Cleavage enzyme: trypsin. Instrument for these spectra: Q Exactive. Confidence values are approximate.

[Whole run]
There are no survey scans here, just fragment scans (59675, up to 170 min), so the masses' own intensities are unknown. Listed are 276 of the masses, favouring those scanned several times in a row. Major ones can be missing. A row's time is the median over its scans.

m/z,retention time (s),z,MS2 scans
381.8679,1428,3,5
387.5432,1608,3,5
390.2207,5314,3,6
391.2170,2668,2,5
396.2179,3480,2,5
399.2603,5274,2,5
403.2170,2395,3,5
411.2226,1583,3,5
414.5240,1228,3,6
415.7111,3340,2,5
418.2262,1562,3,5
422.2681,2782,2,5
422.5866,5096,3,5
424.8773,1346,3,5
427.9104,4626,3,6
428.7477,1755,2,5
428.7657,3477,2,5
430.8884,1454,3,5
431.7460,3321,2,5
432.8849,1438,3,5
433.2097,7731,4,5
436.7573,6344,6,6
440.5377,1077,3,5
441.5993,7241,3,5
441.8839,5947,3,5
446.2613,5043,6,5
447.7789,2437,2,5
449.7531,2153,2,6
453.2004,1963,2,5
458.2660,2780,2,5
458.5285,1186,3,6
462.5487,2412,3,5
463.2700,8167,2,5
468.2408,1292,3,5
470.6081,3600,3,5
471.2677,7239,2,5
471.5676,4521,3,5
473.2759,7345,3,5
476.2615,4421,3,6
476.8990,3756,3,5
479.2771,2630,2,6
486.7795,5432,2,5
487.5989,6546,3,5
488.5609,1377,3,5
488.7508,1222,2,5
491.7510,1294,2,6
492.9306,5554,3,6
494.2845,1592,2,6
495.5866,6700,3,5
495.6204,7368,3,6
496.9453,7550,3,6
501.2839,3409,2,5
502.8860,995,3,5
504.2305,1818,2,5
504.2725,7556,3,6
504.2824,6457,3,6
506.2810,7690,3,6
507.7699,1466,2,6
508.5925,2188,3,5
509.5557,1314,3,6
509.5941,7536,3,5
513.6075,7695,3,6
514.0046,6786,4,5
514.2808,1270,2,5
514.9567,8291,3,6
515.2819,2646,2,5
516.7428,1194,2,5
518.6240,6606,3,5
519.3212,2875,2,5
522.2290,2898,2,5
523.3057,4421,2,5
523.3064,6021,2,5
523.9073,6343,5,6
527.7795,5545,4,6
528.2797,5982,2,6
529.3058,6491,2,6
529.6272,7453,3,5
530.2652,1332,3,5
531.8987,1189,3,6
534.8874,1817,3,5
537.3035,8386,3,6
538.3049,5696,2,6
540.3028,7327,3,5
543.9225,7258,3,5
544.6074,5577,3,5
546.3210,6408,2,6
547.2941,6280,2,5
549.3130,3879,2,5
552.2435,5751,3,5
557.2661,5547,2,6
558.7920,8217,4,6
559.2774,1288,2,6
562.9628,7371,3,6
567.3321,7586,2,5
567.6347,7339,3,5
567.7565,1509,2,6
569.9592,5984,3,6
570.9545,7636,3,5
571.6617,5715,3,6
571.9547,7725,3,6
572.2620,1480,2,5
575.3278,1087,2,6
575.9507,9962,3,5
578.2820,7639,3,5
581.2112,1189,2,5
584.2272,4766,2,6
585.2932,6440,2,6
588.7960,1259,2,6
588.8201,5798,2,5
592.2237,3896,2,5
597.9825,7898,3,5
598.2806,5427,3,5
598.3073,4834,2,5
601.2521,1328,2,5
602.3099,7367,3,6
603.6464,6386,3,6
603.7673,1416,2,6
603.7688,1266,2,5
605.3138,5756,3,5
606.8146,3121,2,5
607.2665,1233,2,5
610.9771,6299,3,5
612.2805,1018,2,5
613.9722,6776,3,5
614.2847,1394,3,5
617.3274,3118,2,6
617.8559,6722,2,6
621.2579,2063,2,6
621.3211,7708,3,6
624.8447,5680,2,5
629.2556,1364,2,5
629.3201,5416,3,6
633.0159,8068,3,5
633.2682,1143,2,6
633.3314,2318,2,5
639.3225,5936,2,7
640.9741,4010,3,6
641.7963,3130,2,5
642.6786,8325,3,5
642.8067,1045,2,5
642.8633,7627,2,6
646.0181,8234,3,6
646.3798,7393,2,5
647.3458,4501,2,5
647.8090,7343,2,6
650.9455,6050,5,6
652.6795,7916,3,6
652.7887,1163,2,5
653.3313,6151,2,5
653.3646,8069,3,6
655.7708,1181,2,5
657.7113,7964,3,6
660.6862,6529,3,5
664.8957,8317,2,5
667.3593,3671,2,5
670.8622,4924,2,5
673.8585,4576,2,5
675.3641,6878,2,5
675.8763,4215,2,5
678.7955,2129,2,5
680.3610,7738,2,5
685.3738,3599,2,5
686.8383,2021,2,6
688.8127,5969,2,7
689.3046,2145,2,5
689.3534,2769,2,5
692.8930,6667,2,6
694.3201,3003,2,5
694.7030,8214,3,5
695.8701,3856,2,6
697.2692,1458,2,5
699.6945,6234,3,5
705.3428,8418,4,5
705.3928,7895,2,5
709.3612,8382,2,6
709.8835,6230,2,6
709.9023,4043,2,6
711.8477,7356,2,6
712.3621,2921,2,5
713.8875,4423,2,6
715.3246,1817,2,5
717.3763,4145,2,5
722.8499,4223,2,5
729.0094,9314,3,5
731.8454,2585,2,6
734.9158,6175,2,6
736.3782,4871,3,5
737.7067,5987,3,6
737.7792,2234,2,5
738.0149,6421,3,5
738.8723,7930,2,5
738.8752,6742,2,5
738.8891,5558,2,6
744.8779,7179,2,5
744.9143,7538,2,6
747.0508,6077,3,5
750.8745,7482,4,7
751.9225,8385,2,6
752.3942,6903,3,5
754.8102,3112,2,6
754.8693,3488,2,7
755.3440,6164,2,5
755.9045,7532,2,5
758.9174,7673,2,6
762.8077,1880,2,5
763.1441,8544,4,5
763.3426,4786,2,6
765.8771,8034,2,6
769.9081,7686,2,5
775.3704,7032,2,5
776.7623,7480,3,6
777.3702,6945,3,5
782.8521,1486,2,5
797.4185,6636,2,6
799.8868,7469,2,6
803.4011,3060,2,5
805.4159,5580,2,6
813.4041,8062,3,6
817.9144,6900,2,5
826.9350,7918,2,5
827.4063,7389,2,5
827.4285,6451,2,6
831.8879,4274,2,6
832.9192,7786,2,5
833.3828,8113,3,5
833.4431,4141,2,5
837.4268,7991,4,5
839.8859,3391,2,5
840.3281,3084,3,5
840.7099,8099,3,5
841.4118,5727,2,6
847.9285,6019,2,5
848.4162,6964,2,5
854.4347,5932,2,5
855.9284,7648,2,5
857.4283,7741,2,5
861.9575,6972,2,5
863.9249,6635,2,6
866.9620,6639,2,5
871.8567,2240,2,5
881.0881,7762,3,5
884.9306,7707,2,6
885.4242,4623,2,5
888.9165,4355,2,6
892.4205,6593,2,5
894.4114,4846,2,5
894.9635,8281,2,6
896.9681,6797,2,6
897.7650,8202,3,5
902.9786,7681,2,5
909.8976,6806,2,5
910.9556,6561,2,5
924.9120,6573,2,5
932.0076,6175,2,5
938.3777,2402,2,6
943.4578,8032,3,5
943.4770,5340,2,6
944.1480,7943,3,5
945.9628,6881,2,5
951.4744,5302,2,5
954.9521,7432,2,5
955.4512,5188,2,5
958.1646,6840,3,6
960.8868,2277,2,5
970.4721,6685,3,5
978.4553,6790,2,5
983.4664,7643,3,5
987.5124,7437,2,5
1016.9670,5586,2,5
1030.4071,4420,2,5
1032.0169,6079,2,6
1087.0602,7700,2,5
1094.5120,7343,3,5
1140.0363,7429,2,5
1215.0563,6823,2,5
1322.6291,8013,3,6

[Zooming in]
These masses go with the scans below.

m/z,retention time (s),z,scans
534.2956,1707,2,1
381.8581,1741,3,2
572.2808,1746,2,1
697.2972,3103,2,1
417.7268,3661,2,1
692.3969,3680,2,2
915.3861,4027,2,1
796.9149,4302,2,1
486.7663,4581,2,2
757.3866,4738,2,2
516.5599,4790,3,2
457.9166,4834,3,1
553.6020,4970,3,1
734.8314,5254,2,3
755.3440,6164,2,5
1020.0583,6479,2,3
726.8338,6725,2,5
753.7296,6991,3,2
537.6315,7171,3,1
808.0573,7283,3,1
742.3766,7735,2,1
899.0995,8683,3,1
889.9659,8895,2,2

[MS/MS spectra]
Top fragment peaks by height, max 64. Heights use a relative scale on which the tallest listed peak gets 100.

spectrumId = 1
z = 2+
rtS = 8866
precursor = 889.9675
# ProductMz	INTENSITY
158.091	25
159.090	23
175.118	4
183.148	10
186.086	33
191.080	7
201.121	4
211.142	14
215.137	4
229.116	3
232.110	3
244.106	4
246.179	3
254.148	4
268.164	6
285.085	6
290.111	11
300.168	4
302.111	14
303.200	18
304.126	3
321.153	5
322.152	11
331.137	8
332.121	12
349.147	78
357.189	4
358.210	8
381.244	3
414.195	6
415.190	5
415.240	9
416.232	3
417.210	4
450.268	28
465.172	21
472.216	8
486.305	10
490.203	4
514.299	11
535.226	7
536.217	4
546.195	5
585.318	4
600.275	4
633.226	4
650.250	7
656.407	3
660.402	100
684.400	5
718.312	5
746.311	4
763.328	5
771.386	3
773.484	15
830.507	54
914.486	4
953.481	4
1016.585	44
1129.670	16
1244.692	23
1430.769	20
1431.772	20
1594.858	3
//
Assignment: NAYWDLWGLPLFGVK, 99%
Identified fragments: 246.179 y2; 303.200 y3; 450.268 y4; 660.402 y6; 773.484 y7; 830.507 y8; 1016.585 y9; 1129.670 y10; 1244.692 y11; 1430.769 y12; 186.086 b2; 349.147 b3; 535.226 b4; 650.250 b5; 763.328 b6; 331.137 b3-H2O; 332.121 b3-NH3; 633.226 b5-NH3; 746.311 b6-NH3; 158.091 a2; 321.153 a3; 183.148 int(LP-CO); 201.121 int(DL-CO); 211.142 int(LP); 229.116 int(DL); 244.106 int(WG); 268.164 int(GLP); 300.168 int(LW); 302.111 int(WD); 357.189 int(LWG); 358.210 int(PLF); 381.244 int(GLPL); 465.172 int(YWD); 472.216 int(DLWG); 514.299 int(PLFGV); 159.090 imm. W; 1431.772 y12 M+1

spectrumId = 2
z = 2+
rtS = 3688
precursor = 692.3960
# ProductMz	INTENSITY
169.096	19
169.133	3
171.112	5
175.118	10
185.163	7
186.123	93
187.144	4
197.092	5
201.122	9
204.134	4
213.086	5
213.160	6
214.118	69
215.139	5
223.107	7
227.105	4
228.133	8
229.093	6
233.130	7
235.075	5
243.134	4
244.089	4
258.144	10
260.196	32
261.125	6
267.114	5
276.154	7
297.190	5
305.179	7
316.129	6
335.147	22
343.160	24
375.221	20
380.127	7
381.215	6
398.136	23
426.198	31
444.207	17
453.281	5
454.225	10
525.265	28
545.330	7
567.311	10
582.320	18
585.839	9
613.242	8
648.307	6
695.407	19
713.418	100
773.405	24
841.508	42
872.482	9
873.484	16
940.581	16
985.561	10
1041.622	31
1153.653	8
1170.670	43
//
Assignment: NVETVKPGGLELK, 95%
Identified fragments: 260.196 y2; 713.418 y7; 841.508 y8; 940.581 y9; 1041.622 y10; 1170.670 y11; 585.839 y11^2; 214.118 b2; 343.160 b3; 444.207 b4; 695.407 y7-H2O; 1153.653 y11-NH3; 197.092 b2-NH3; 426.198 b4-H2O; 525.265 b5-H2O; 186.123 a2; 171.112 int(GL); 201.122 int(TV); 215.139 int(LE-CO); 228.133 int(GGL); 243.134 int(LE); 454.225 int(PGGLE); 567.311 int(PGGLEL)

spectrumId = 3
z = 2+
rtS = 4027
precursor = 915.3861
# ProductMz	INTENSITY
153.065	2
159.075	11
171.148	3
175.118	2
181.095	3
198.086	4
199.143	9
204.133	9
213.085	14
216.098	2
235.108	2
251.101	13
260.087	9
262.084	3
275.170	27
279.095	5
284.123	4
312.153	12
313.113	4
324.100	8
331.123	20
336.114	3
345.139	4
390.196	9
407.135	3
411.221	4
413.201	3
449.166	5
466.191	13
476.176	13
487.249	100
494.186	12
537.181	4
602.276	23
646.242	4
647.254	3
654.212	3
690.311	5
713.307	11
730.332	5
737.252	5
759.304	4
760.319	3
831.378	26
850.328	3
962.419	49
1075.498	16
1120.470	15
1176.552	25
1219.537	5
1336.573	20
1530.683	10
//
Assignment: ASGDYC(cam)TIMTQDPDAGK, 99%
Identified fragments: 204.133 y2; 275.170 y3; 390.196 y4; 487.249 y5; 602.276 y6; 730.332 y7; 831.378 y8; 962.419 y9; 1075.498 y10; 1176.552 y11; 1336.573 y12; 159.075 b2; 216.098 b3; 331.123 b4; 494.186 b5; 654.212 b6; 713.307 y7-NH3; 198.086 b3-H2O; 313.113 b4-H2O; 476.176 b5-H2O; 737.252 b7-H2O; 850.328 b8-H2O; 466.191 a5; 213.085 int(DP); 251.101 int(DY-CO); 260.087 int(SGD); 262.084 int(C(cam)T); 279.095 int(DY); 284.123 int(PDA); 324.100 int(YC(cam)); 336.114 int(GDY); 345.139 int(TQD)

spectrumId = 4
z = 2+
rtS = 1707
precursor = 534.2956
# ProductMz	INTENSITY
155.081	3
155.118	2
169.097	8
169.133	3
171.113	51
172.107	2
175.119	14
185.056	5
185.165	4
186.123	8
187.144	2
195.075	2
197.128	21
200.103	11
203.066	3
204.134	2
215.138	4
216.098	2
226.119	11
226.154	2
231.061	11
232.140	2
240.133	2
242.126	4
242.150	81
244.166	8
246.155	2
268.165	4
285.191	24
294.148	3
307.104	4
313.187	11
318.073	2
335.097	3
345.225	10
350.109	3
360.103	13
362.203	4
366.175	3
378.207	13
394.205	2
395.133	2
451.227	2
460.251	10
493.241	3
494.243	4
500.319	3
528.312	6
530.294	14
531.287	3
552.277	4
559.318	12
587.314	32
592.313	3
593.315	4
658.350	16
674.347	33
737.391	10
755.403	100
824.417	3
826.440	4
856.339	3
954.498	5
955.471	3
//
Assignment: LGAAPAGPAGTGK, 99%
Identified fragments: 204.134 y2; 362.203 y4; 530.294 y6; 587.314 y7; 658.350 y8; 755.403 y9; 378.207 y9^2; 826.440 y10; 954.498 y12; 171.113 b2; 242.150 b3; 313.187 b4; 186.123 y2-H2O; 737.391 y9-H2O; 285.191 a4; 155.081 int(GP); 169.097 int(AP); 200.103 int(GAA); 216.098 int(GTG); 226.119 int(PAG); 240.133 int(AAP); 394.205 int(PAGPA); 451.227 int(PAGPAG)

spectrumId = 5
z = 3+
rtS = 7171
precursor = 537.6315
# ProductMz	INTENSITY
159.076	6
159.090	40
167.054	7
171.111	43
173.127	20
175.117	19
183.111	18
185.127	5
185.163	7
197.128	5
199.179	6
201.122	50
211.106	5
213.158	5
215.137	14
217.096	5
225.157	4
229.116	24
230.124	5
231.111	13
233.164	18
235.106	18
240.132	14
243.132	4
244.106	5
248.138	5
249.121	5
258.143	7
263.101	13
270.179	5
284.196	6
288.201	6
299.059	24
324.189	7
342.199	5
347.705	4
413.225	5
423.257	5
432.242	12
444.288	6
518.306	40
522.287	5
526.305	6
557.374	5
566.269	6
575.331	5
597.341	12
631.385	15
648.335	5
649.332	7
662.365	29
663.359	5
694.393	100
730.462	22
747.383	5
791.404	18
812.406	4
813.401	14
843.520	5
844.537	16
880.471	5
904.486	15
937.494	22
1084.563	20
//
Assignment: GIVTGVFGWPAIHTR, 99%
Identified fragments: 175.117 y1; 413.225 y3; 526.305 y4; 597.341 y5; 694.393 y6; 347.705 y6^2; 880.471 y7; 937.494 y8; 1084.563 y9; 171.111 b2; 270.179 b3; 240.132 int(VTG-H2O); 258.143 int(VTG); 159.090 imm. W

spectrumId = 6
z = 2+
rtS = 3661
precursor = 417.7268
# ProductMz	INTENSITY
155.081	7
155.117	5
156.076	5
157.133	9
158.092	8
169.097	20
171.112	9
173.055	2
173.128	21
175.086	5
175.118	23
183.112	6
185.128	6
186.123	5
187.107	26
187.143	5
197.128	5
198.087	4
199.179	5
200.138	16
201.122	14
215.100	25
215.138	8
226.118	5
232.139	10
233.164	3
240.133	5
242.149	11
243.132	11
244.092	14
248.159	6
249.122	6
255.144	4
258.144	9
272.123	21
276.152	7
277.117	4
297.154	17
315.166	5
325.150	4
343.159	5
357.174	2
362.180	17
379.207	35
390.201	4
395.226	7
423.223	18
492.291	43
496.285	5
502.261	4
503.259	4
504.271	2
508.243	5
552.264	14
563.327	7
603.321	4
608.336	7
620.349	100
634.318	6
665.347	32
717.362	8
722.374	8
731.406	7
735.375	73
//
Assignment: VDGAIFGR, 99%
Identified fragments: 175.118 y1; 232.139 y2; 379.207 y3; 492.291 y4; 563.327 y5; 620.349 y6; 735.375 y7; 215.100 b2; 272.123 b3; 343.159 b4; 158.092 y1-NH3; 362.180 y3-NH3; 717.362 y7-H2O; 325.150 b4-H2O; 187.107 a2; 315.166 a4; 157.133 int(AI-CO); 173.055 int(DG); 185.128 int(AI); 242.149 int(GAI); 244.092 int(DGA); 357.174 int(DGAI)

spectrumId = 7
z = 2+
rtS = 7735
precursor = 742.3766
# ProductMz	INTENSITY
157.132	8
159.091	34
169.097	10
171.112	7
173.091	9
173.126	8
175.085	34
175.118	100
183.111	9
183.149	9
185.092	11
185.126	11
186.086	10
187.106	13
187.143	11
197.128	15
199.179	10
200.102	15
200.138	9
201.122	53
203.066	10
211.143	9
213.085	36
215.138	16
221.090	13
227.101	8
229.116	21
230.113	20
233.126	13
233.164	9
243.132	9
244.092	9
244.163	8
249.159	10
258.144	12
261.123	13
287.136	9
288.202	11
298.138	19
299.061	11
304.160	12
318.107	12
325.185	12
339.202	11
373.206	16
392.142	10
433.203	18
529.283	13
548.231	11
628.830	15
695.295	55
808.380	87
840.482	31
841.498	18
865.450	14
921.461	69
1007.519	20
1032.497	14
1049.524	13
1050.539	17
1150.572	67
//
Assignment: YGITQLIFDEER, 99%
Identified fragments: 175.118 y1; 304.160 y2; 433.203 y3; 548.231 y4; 695.295 y5; 808.380 y6; 921.461 y7; 1049.524 y8; 1150.572 y9; 221.090 b2; 287.136 y2-NH3; 1032.497 y8-NH3; 392.142 int(FDE)

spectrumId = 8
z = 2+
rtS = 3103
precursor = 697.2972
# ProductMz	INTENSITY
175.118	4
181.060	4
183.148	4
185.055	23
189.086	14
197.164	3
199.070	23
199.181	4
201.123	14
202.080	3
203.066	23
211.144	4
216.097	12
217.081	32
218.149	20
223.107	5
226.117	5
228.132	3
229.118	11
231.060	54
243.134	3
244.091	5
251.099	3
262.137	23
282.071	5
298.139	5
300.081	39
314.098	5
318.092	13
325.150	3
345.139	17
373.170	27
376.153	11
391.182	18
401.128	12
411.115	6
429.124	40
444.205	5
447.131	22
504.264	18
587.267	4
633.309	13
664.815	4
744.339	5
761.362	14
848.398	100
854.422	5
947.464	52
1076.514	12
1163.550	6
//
Assignment: DDSEVSQEIEDK, 90%
Identified fragments: 262.137 y2; 391.182 y3; 504.264 y4; 633.309 y5; 761.362 y6; 848.398 y7; 947.464 y8; 1076.514 y9; 1163.550 y10; 231.060 b2; 318.092 b3; 447.131 b4; 373.170 y3-H2O; 744.339 y6-NH3; 300.081 b3-H2O; 429.124 b4-H2O; 203.066 a2; 189.086 int(SE-CO); 199.070 int(SE-H2O); 201.123 int(EV-CO); 216.097 int(SQ); 217.081 int(SE); 229.118 int(EV); 243.134 int(EI); 345.139 int(SQE); 444.205 int(EVSQ)

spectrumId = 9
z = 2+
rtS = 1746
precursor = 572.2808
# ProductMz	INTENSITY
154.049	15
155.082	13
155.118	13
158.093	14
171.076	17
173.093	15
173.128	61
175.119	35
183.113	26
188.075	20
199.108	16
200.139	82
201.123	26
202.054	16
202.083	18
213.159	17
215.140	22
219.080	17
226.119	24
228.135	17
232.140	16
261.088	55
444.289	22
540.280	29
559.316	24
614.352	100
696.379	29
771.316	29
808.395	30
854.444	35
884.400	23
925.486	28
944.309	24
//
Assignment: AM(ox)AGTHDVLGR, 99%
Identified fragments: 175.119 y1; 232.140 y2; 444.289 y4; 559.316 y5; 696.379 y6; 854.444 y8; 925.486 y9; 219.080 b2; 158.093 y1-NH3; 155.082 b2-CH4SO; 226.119 b3-CH4SO; 540.280 precursor-CH4SO^2

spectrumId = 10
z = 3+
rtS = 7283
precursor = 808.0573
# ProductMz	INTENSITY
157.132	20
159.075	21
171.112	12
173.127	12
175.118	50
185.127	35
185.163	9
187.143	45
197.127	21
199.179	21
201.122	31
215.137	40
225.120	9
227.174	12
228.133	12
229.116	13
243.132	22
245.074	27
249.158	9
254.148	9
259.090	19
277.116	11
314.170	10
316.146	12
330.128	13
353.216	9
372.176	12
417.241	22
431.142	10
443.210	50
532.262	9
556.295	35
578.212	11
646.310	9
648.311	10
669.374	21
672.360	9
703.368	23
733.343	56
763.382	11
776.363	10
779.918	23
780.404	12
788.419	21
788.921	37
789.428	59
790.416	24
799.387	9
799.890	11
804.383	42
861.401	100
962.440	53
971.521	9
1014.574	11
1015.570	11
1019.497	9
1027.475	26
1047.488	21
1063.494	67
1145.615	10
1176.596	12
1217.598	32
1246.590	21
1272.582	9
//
Assignment: unidentified

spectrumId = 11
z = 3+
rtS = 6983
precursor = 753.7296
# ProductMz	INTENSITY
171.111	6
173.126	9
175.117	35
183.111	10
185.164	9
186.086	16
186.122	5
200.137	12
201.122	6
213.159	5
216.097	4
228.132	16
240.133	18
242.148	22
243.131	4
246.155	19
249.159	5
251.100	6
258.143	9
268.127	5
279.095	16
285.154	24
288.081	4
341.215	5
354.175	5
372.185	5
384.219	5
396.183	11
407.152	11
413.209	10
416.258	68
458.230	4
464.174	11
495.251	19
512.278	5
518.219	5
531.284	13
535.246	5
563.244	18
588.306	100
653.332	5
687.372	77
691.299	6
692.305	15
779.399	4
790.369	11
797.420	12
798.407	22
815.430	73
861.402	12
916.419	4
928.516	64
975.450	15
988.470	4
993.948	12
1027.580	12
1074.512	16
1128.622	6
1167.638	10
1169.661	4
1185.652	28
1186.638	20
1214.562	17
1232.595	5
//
Assignment: YDQGVQVANVGTVLQVGDGIAR, 99%
Identified fragments: 175.117 y1; 246.155 y2; 416.258 y4; 531.284 y5; 588.306 y6; 687.372 y7; 815.430 y8; 928.516 y9; 1027.580 y10; 1128.622 y11; 1185.652 y12; 279.095 b2; 407.152 b3; 464.174 b4; 563.244 b5; 691.299 b6; 790.369 b7; 861.402 b8; 975.450 b9; 1074.512 b10; 797.420 y8-H2O; 798.407 y8-NH3; 1167.638 y12-H2O; 1214.562 b12-H2O; 251.100 a2; 535.246 a5; 171.111 int(VA); 173.126 int(TV-CO); 183.111 int(TV-H2O); 185.164 int(VL-CO); 186.086 int(QG); 200.137 int(VQ-CO); 201.122 int(TV); 213.159 int(VL); 228.132 int(VQ); 240.133 int(VGT-H2O); 242.148 int(LQ); 258.143 int(VGT); 285.154 int(QGV); 341.215 int(VLQ); 372.185 int(NVGT); 384.219 int(GVQV); 413.209 int(QGVQ)

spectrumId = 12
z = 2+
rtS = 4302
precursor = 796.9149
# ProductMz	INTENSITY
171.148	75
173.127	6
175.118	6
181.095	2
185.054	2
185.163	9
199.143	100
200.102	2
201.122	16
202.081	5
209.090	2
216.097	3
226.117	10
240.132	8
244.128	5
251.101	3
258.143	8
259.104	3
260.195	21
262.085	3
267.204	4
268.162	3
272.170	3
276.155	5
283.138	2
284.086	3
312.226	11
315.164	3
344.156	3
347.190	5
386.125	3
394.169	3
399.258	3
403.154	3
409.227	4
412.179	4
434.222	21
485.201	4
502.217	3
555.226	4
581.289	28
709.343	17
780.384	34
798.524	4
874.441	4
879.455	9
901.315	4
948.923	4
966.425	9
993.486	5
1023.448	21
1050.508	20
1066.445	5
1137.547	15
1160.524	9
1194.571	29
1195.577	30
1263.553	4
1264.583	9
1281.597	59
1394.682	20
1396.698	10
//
Assignment: VVISGSGNVAQYAAEK, 99%
Identified fragments: 276.155 y2; 347.190 y3; 581.289 y5; 709.343 y6; 780.384 y7; 879.455 y8; 993.486 y9; 1050.508 y10; 1137.547 y11; 1194.571 y12; 1281.597 y13; 1394.682 y14; 199.143 b2; 312.226 b3; 399.258 b4; 258.143 y2-H2O; 1264.583 y13-NH3; 171.148 a2; 173.127 int(IS-CO); 200.102 int(AQ); 201.122 int(IS); 202.081 int(GSG); 259.104 int(SGN); 1195.577 y12 M+1

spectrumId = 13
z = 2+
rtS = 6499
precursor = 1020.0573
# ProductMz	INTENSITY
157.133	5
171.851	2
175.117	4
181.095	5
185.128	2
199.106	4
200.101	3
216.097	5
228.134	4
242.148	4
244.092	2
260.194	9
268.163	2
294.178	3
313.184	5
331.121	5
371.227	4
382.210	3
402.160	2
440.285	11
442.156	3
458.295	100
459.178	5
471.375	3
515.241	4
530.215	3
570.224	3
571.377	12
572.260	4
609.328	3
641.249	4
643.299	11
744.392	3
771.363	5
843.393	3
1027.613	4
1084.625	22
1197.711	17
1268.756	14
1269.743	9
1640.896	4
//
Assignment: ALQSDGAQALGGGQTLIPTLK, 99%
Identified fragments: 260.194 y2; 458.295 y4; 571.377 y5; 1027.613 y10; 1084.625 y11; 1197.711 y12; 1268.756 y13; 185.128 b2; 313.184 b3; 515.241 b5; 572.260 b6; 643.299 b7; 771.363 b8; 440.285 y4-H2O; 382.210 b4-H2O; 157.133 a2; 181.095 int(PT-H2O); 199.106 int(PT); 200.101 int(AQ); 216.097 int(QS); 228.134 int(LGG); 242.148 int(LQ); 244.092 int(DGA); 331.121 int(QSD)

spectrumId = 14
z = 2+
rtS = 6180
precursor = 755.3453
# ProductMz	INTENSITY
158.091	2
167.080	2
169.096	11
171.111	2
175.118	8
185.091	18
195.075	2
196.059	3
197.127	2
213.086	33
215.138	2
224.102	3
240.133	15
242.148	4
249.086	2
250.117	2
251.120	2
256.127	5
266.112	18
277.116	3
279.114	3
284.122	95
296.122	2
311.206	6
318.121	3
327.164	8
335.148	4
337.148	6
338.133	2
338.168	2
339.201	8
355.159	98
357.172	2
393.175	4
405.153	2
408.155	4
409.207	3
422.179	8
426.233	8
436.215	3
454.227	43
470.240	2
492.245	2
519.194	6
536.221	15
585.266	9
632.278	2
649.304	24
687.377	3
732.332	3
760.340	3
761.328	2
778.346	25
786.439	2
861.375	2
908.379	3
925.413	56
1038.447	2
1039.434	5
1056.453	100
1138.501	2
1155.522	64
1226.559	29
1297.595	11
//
Assignment: DPAAVMFEINSC(cam)R, 99%
Identified fragments: 175.118 y1; 335.148 y2; 422.179 y3; 536.221 y4; 649.304 y5; 778.346 y6; 925.413 y7; 1056.453 y8; 1155.522 y9; 1226.559 y10; 1297.595 y11; 213.086 b2; 284.122 b3; 355.159 b4; 454.227 b5; 585.266 b6; 732.332 b7; 861.375 b8; 158.091 y1-NH3; 318.121 y2-NH3; 405.153 y3-NH3; 519.194 y4-NH3; 632.278 y5-NH3; 760.340 y6-H2O; 908.379 y7-NH3; 1038.447 y8-H2O; 1039.434 y8-NH3; 1138.501 y9-NH3; 195.075 b2-H2O; 266.112 b3-H2O; 337.148 b4-H2O; 436.215 b5-H2O; 185.091 a2; 256.127 a3; 327.164 a4; 426.233 a5; 169.096 int(PA); 171.111 int(AV); 240.133 int(PAA); 242.148 int(AAV); 251.120 int(MF-CO); 277.116 int(FE); 279.114 int(MF); 339.201 int(PAAV); 357.172 int(EIN); 408.155 int(MFE); 470.240 int(PAAVM)

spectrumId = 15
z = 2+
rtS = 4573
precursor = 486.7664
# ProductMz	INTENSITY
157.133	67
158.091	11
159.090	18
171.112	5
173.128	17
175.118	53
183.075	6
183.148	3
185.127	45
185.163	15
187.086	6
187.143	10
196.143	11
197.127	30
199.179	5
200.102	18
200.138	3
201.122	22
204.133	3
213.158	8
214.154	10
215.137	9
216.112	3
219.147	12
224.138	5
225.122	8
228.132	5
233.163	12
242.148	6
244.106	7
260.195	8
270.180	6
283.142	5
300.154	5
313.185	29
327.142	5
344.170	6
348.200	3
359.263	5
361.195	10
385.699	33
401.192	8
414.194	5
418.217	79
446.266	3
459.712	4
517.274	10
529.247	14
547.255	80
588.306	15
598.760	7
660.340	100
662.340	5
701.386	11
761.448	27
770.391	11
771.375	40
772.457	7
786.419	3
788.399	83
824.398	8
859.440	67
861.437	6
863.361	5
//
Assignment: LQAEGLWR, 20%; or LAQEHKPK and a sodium ion in place of a proton (+21.982 Da), position not fixed by the fragments, 5%
Identified fragments under the best match: 175.118 y1; 361.195 y2; 660.340 y5; 859.440 y7; 242.148 b2; 313.185 b3; 158.091 y1-NH3; 344.170 y2-NH3; 224.138 b2-H2O; 225.122 b2-NH3; 214.154 a2; 300.154 int(EGL); 159.090 imm. W

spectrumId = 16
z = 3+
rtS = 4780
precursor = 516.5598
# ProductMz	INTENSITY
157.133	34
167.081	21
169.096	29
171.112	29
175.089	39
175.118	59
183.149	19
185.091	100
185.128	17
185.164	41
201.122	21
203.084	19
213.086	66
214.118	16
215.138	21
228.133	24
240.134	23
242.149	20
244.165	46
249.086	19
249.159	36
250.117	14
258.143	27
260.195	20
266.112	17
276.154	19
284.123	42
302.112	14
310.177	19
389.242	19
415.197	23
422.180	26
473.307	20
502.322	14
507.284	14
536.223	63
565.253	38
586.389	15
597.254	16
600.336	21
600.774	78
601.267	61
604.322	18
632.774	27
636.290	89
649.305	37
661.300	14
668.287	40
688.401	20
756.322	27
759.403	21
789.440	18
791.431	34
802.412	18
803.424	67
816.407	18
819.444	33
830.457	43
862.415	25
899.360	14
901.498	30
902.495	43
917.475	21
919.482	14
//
Against scan 14, the neutral mass is about 37.98 Da heavier. Shared peaks include scan 14's b2, b3, y1, y3, y4 and y5. Moved by the same mass: scan 14's b8 to 899.360.
Assignment: DPAAVM(ox)FEINSC(cam)R + a sodium ion in place of a proton (+21.982 Da) (site open), 90%
Identified fragments: 175.118 y1; 422.180 y3; 536.223 y4; 649.305 y5; 597.254 y9^2; 632.774 y10^2; 668.287 y11^2; 213.086 b2; 284.123 b3; 601.267 b6; 899.360 b8; 565.253 y9-CH4SO^2; 600.774 y10-CH4SO^2; 636.290 y11-CH4SO^2; 266.112 b3-H2O; 185.091 a2; 240.134 int(PAA); 242.149 int(AAV)

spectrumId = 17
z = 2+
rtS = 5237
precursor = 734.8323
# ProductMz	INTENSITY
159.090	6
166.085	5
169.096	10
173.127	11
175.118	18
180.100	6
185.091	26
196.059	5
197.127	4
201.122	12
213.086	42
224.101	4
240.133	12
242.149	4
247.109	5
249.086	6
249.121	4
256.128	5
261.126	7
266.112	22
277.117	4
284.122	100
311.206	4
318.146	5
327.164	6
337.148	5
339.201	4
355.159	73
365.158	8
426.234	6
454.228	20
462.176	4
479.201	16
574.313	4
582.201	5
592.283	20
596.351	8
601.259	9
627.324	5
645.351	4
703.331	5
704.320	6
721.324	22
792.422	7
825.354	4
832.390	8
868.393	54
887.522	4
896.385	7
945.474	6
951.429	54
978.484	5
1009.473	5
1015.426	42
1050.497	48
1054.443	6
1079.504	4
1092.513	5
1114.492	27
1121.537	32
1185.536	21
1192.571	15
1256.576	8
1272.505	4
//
Compared with scan 14, this peptide measures about 41.03 Da lighter. Shared peaks include that scan's b2, b3, b4, b5 and y1. Moved by the same mass: scan 14's y8 to 1015.426, y9 to 1114.492, y10 to 1185.536, y11 to 1256.576.
Assignment: DPAAVM(ox)FEINSCR, 99%
Identified fragments: 175.118 y1; 365.158 y3; 479.201 y4; 592.283 y5; 721.324 y6; 868.393 y7; 1015.426 y8; 1114.492 y9; 1185.536 y10; 1256.576 y11; 213.086 b2; 284.122 b3; 355.159 b4; 454.228 b5; 601.259 b6; 462.176 y4-NH3; 951.429 y8-CH4SO; 1050.497 y9-CH4SO; 1121.537 y10-CH4SO; 1192.571 y11-CH4SO; 266.112 b3-H2O; 337.148 b4-H2O; 185.091 a2; 256.128 a3; 327.164 a4; 426.234 a5; 169.096 int(PA); 240.133 int(PAA); 242.149 int(AAV); 247.109 int(VM(ox)); 249.121 int(FE-CO); 277.117 int(FE); 318.146 int(AVM(ox)); 339.201 int(PAAV)

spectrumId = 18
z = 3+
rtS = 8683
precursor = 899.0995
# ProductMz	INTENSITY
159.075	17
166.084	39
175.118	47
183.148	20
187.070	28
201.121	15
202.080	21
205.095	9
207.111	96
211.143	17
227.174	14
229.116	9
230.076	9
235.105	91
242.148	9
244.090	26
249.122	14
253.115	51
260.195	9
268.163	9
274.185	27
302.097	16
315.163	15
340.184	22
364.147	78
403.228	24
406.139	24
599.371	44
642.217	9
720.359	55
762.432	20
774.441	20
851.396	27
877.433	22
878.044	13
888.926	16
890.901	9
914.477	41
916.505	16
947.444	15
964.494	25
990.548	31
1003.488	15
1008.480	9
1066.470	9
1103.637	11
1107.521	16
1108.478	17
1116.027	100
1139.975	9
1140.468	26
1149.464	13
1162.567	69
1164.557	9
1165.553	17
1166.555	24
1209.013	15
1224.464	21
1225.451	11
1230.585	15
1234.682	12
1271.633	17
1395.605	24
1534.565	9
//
Assignment: unassigned

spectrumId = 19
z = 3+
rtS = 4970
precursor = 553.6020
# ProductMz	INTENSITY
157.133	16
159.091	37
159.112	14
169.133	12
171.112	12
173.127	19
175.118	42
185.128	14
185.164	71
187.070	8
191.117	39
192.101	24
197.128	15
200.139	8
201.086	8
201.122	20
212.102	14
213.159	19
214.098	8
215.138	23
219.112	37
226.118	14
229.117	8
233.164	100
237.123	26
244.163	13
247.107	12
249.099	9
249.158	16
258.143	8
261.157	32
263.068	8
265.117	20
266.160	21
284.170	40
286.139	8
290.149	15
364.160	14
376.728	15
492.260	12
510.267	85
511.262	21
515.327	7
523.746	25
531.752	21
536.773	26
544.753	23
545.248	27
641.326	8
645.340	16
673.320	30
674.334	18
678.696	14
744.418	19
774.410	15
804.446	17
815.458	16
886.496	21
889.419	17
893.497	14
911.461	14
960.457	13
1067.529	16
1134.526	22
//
Assignment: FLYTSSACIYPEHK, 99%
Identified fragments: 284.170 y2; 510.267 y4; 673.320 y5; 889.419 y7; 960.457 y8; 1134.526 y10; 261.157 b2; 266.160 y2-H2O; 492.260 y4-H2O; 233.164 a2; 364.160 int(PEH)

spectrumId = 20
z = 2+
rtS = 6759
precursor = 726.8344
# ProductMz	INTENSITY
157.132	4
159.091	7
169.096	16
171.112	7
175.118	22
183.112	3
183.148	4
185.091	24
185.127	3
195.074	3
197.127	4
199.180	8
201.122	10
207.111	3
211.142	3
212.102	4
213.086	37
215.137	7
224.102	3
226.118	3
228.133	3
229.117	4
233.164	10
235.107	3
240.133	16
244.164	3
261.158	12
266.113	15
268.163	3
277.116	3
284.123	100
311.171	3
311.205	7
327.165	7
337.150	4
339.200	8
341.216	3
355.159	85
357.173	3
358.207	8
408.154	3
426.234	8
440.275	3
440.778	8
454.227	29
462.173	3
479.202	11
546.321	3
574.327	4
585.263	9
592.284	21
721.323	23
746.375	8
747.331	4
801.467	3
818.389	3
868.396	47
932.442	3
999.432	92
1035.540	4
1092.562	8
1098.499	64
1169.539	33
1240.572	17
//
Compared with scan 14, this peptide measures about 57.02 Da lighter. Recurring here: scan 14's b2, b3, b4, b5, b6 and y1. Moved by the same mass: scan 14's y4 to 479.202, y5 to 592.284, y6 to 721.323, y7 to 868.396, y8 to 999.432.
Assignment: DPAAVMFEINSCR, 99%
Identified fragments: 175.118 y1; 479.202 y4; 592.284 y5; 721.323 y6; 868.396 y7; 999.432 y8; 1098.499 y9; 1169.539 y10; 1240.572 y11; 213.086 b2; 284.123 b3; 355.159 b4; 454.227 b5; 585.263 b6; 462.173 y4-NH3; 195.074 b2-H2O; 266.113 b3-H2O; 337.150 b4-H2O; 185.091 a2; 327.165 a4; 426.234 a5; 169.096 int(PA); 171.112 int(AV); 228.133 int(IN); 240.133 int(PAA); 277.116 int(FE); 339.200 int(PAAV); 357.173 int(EIN); 408.154 int(MFE)

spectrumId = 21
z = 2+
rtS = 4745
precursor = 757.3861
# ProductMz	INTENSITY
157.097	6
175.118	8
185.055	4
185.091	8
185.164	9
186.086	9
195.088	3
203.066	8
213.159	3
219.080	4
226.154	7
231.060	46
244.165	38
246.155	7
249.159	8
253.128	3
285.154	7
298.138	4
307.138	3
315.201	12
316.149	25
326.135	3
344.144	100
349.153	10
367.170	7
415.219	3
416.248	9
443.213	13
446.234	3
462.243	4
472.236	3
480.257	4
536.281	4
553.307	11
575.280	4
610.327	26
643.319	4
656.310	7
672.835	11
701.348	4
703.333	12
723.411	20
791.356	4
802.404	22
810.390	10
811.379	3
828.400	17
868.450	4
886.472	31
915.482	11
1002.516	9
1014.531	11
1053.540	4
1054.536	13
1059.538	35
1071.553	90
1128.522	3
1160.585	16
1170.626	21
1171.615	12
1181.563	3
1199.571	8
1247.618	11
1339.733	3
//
Assignment: DDLVGQYIGHTAPK, 99%
Identified fragments: 244.165 y2; 315.201 y3; 416.248 y4; 553.307 y5; 610.327 y6; 723.411 y7; 886.472 y8; 1014.531 y9; 1071.553 y10; 536.281 y10^2; 1170.626 y11; 231.060 b2; 344.144 b3; 443.213 b4; 791.356 b7; 1199.571 b11; 226.154 y2-H2O; 1053.540 y10-H2O; 1054.536 y10-NH3; 326.135 b3-H2O; 1181.563 b11-H2O; 203.066 a2; 316.149 a3; 415.219 a4; 157.097 int(VG); 185.164 int(LV-CO); 186.086 int(GQ); 195.088 int(GH); 213.159 int(LV); 285.154 int(VGQ); 367.170 int(GHTA)

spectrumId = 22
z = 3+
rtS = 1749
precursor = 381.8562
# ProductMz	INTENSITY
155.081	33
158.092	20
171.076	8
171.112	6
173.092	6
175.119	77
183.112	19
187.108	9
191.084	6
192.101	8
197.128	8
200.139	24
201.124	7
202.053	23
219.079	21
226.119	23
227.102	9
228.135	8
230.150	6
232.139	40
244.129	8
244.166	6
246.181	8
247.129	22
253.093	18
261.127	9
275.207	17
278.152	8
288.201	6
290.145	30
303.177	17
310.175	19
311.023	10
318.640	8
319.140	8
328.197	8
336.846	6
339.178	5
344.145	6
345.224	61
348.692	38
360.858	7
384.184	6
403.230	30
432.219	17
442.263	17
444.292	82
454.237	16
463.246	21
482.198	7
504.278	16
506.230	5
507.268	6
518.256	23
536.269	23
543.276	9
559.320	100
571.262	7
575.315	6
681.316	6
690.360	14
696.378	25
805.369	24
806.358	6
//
The same neutral mass as scan 9, at another charge and at about the same time. Recurring here: that scan's b2, y1, y2, y4, y5 and y6.
Assignment: AM(ox)AGTHDVLGR, 99%
Identified fragments: 175.119 y1; 232.139 y2; 345.224 y3; 444.292 y4; 559.320 y5; 696.378 y6; 348.692 y6^2; 463.246 y9^2; 219.079 b2; 158.092 y1-NH3; 328.197 y3-NH3; 454.237 y9-H2O^2; 155.081 b2-CH4SO; 226.119 b3-CH4SO; 384.184 b5-CH4SO; 191.084 a2; 171.112 int(LG); 253.093 int(HD)

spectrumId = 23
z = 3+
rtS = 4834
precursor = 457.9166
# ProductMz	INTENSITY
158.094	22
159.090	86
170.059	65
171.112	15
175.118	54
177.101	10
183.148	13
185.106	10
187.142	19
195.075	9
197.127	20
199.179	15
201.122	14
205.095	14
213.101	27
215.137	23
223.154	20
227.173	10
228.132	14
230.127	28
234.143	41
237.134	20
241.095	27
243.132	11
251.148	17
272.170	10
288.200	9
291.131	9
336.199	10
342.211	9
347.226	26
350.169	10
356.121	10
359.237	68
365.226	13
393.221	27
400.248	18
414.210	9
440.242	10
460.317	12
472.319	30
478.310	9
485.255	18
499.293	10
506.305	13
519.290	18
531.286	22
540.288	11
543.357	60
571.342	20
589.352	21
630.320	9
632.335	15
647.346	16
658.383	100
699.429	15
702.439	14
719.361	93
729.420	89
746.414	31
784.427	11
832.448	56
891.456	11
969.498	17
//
Assignment: FGVVHISTGDALR, 99%
Identified fragments: 175.118 y1; 288.200 y2; 359.237 y3; 531.286 y5; 632.335 y6; 719.361 y7; 832.448 y8; 969.498 y9; 485.255 y9^2; 205.095 b2; 540.288 b5; 342.211 y3-NH3; 177.101 a2; 336.199 int(VVH); 393.221 int(GVVH)

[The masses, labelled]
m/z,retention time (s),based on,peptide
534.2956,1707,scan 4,LGAAPAGPAGTGK
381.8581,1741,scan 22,AM(ox)AGTHDVLGR
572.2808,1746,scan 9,AM(ox)AGTHDVLGR
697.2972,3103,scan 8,DDSEVSQEIEDK
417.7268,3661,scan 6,VDGAIFGR
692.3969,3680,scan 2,NVETVKPGGLELK
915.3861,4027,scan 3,ASGDYC(cam)TIMTQDPDAGK
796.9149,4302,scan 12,VVISGSGNVAQYAAEK
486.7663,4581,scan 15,LQAEGLWR (only a guess)
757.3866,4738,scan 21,DDLVGQYIGHTAPK
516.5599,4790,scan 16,DPAAVM(ox)FEINSC(cam)R + a sodium ion in place of a proton (+21.982 Da) (site open)
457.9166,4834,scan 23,FGVVHISTGDALR
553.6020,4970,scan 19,FLYTSSACIYPEHK
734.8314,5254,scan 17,DPAAVM(ox)FEINSCR
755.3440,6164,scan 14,DPAAVMFEINSC(cam)R
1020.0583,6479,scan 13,ALQSDGAQALGGGQTLIPTLK
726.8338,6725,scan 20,DPAAVMFEINSCR
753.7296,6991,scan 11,YDQGVQVANVGTVLQVGDGIAR
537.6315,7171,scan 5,GIVTGVFGWPAIHTR
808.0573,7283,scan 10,no label
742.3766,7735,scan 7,YGITQLIFDEER
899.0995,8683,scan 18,no label
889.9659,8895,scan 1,NAYWDLWGLPLFGVK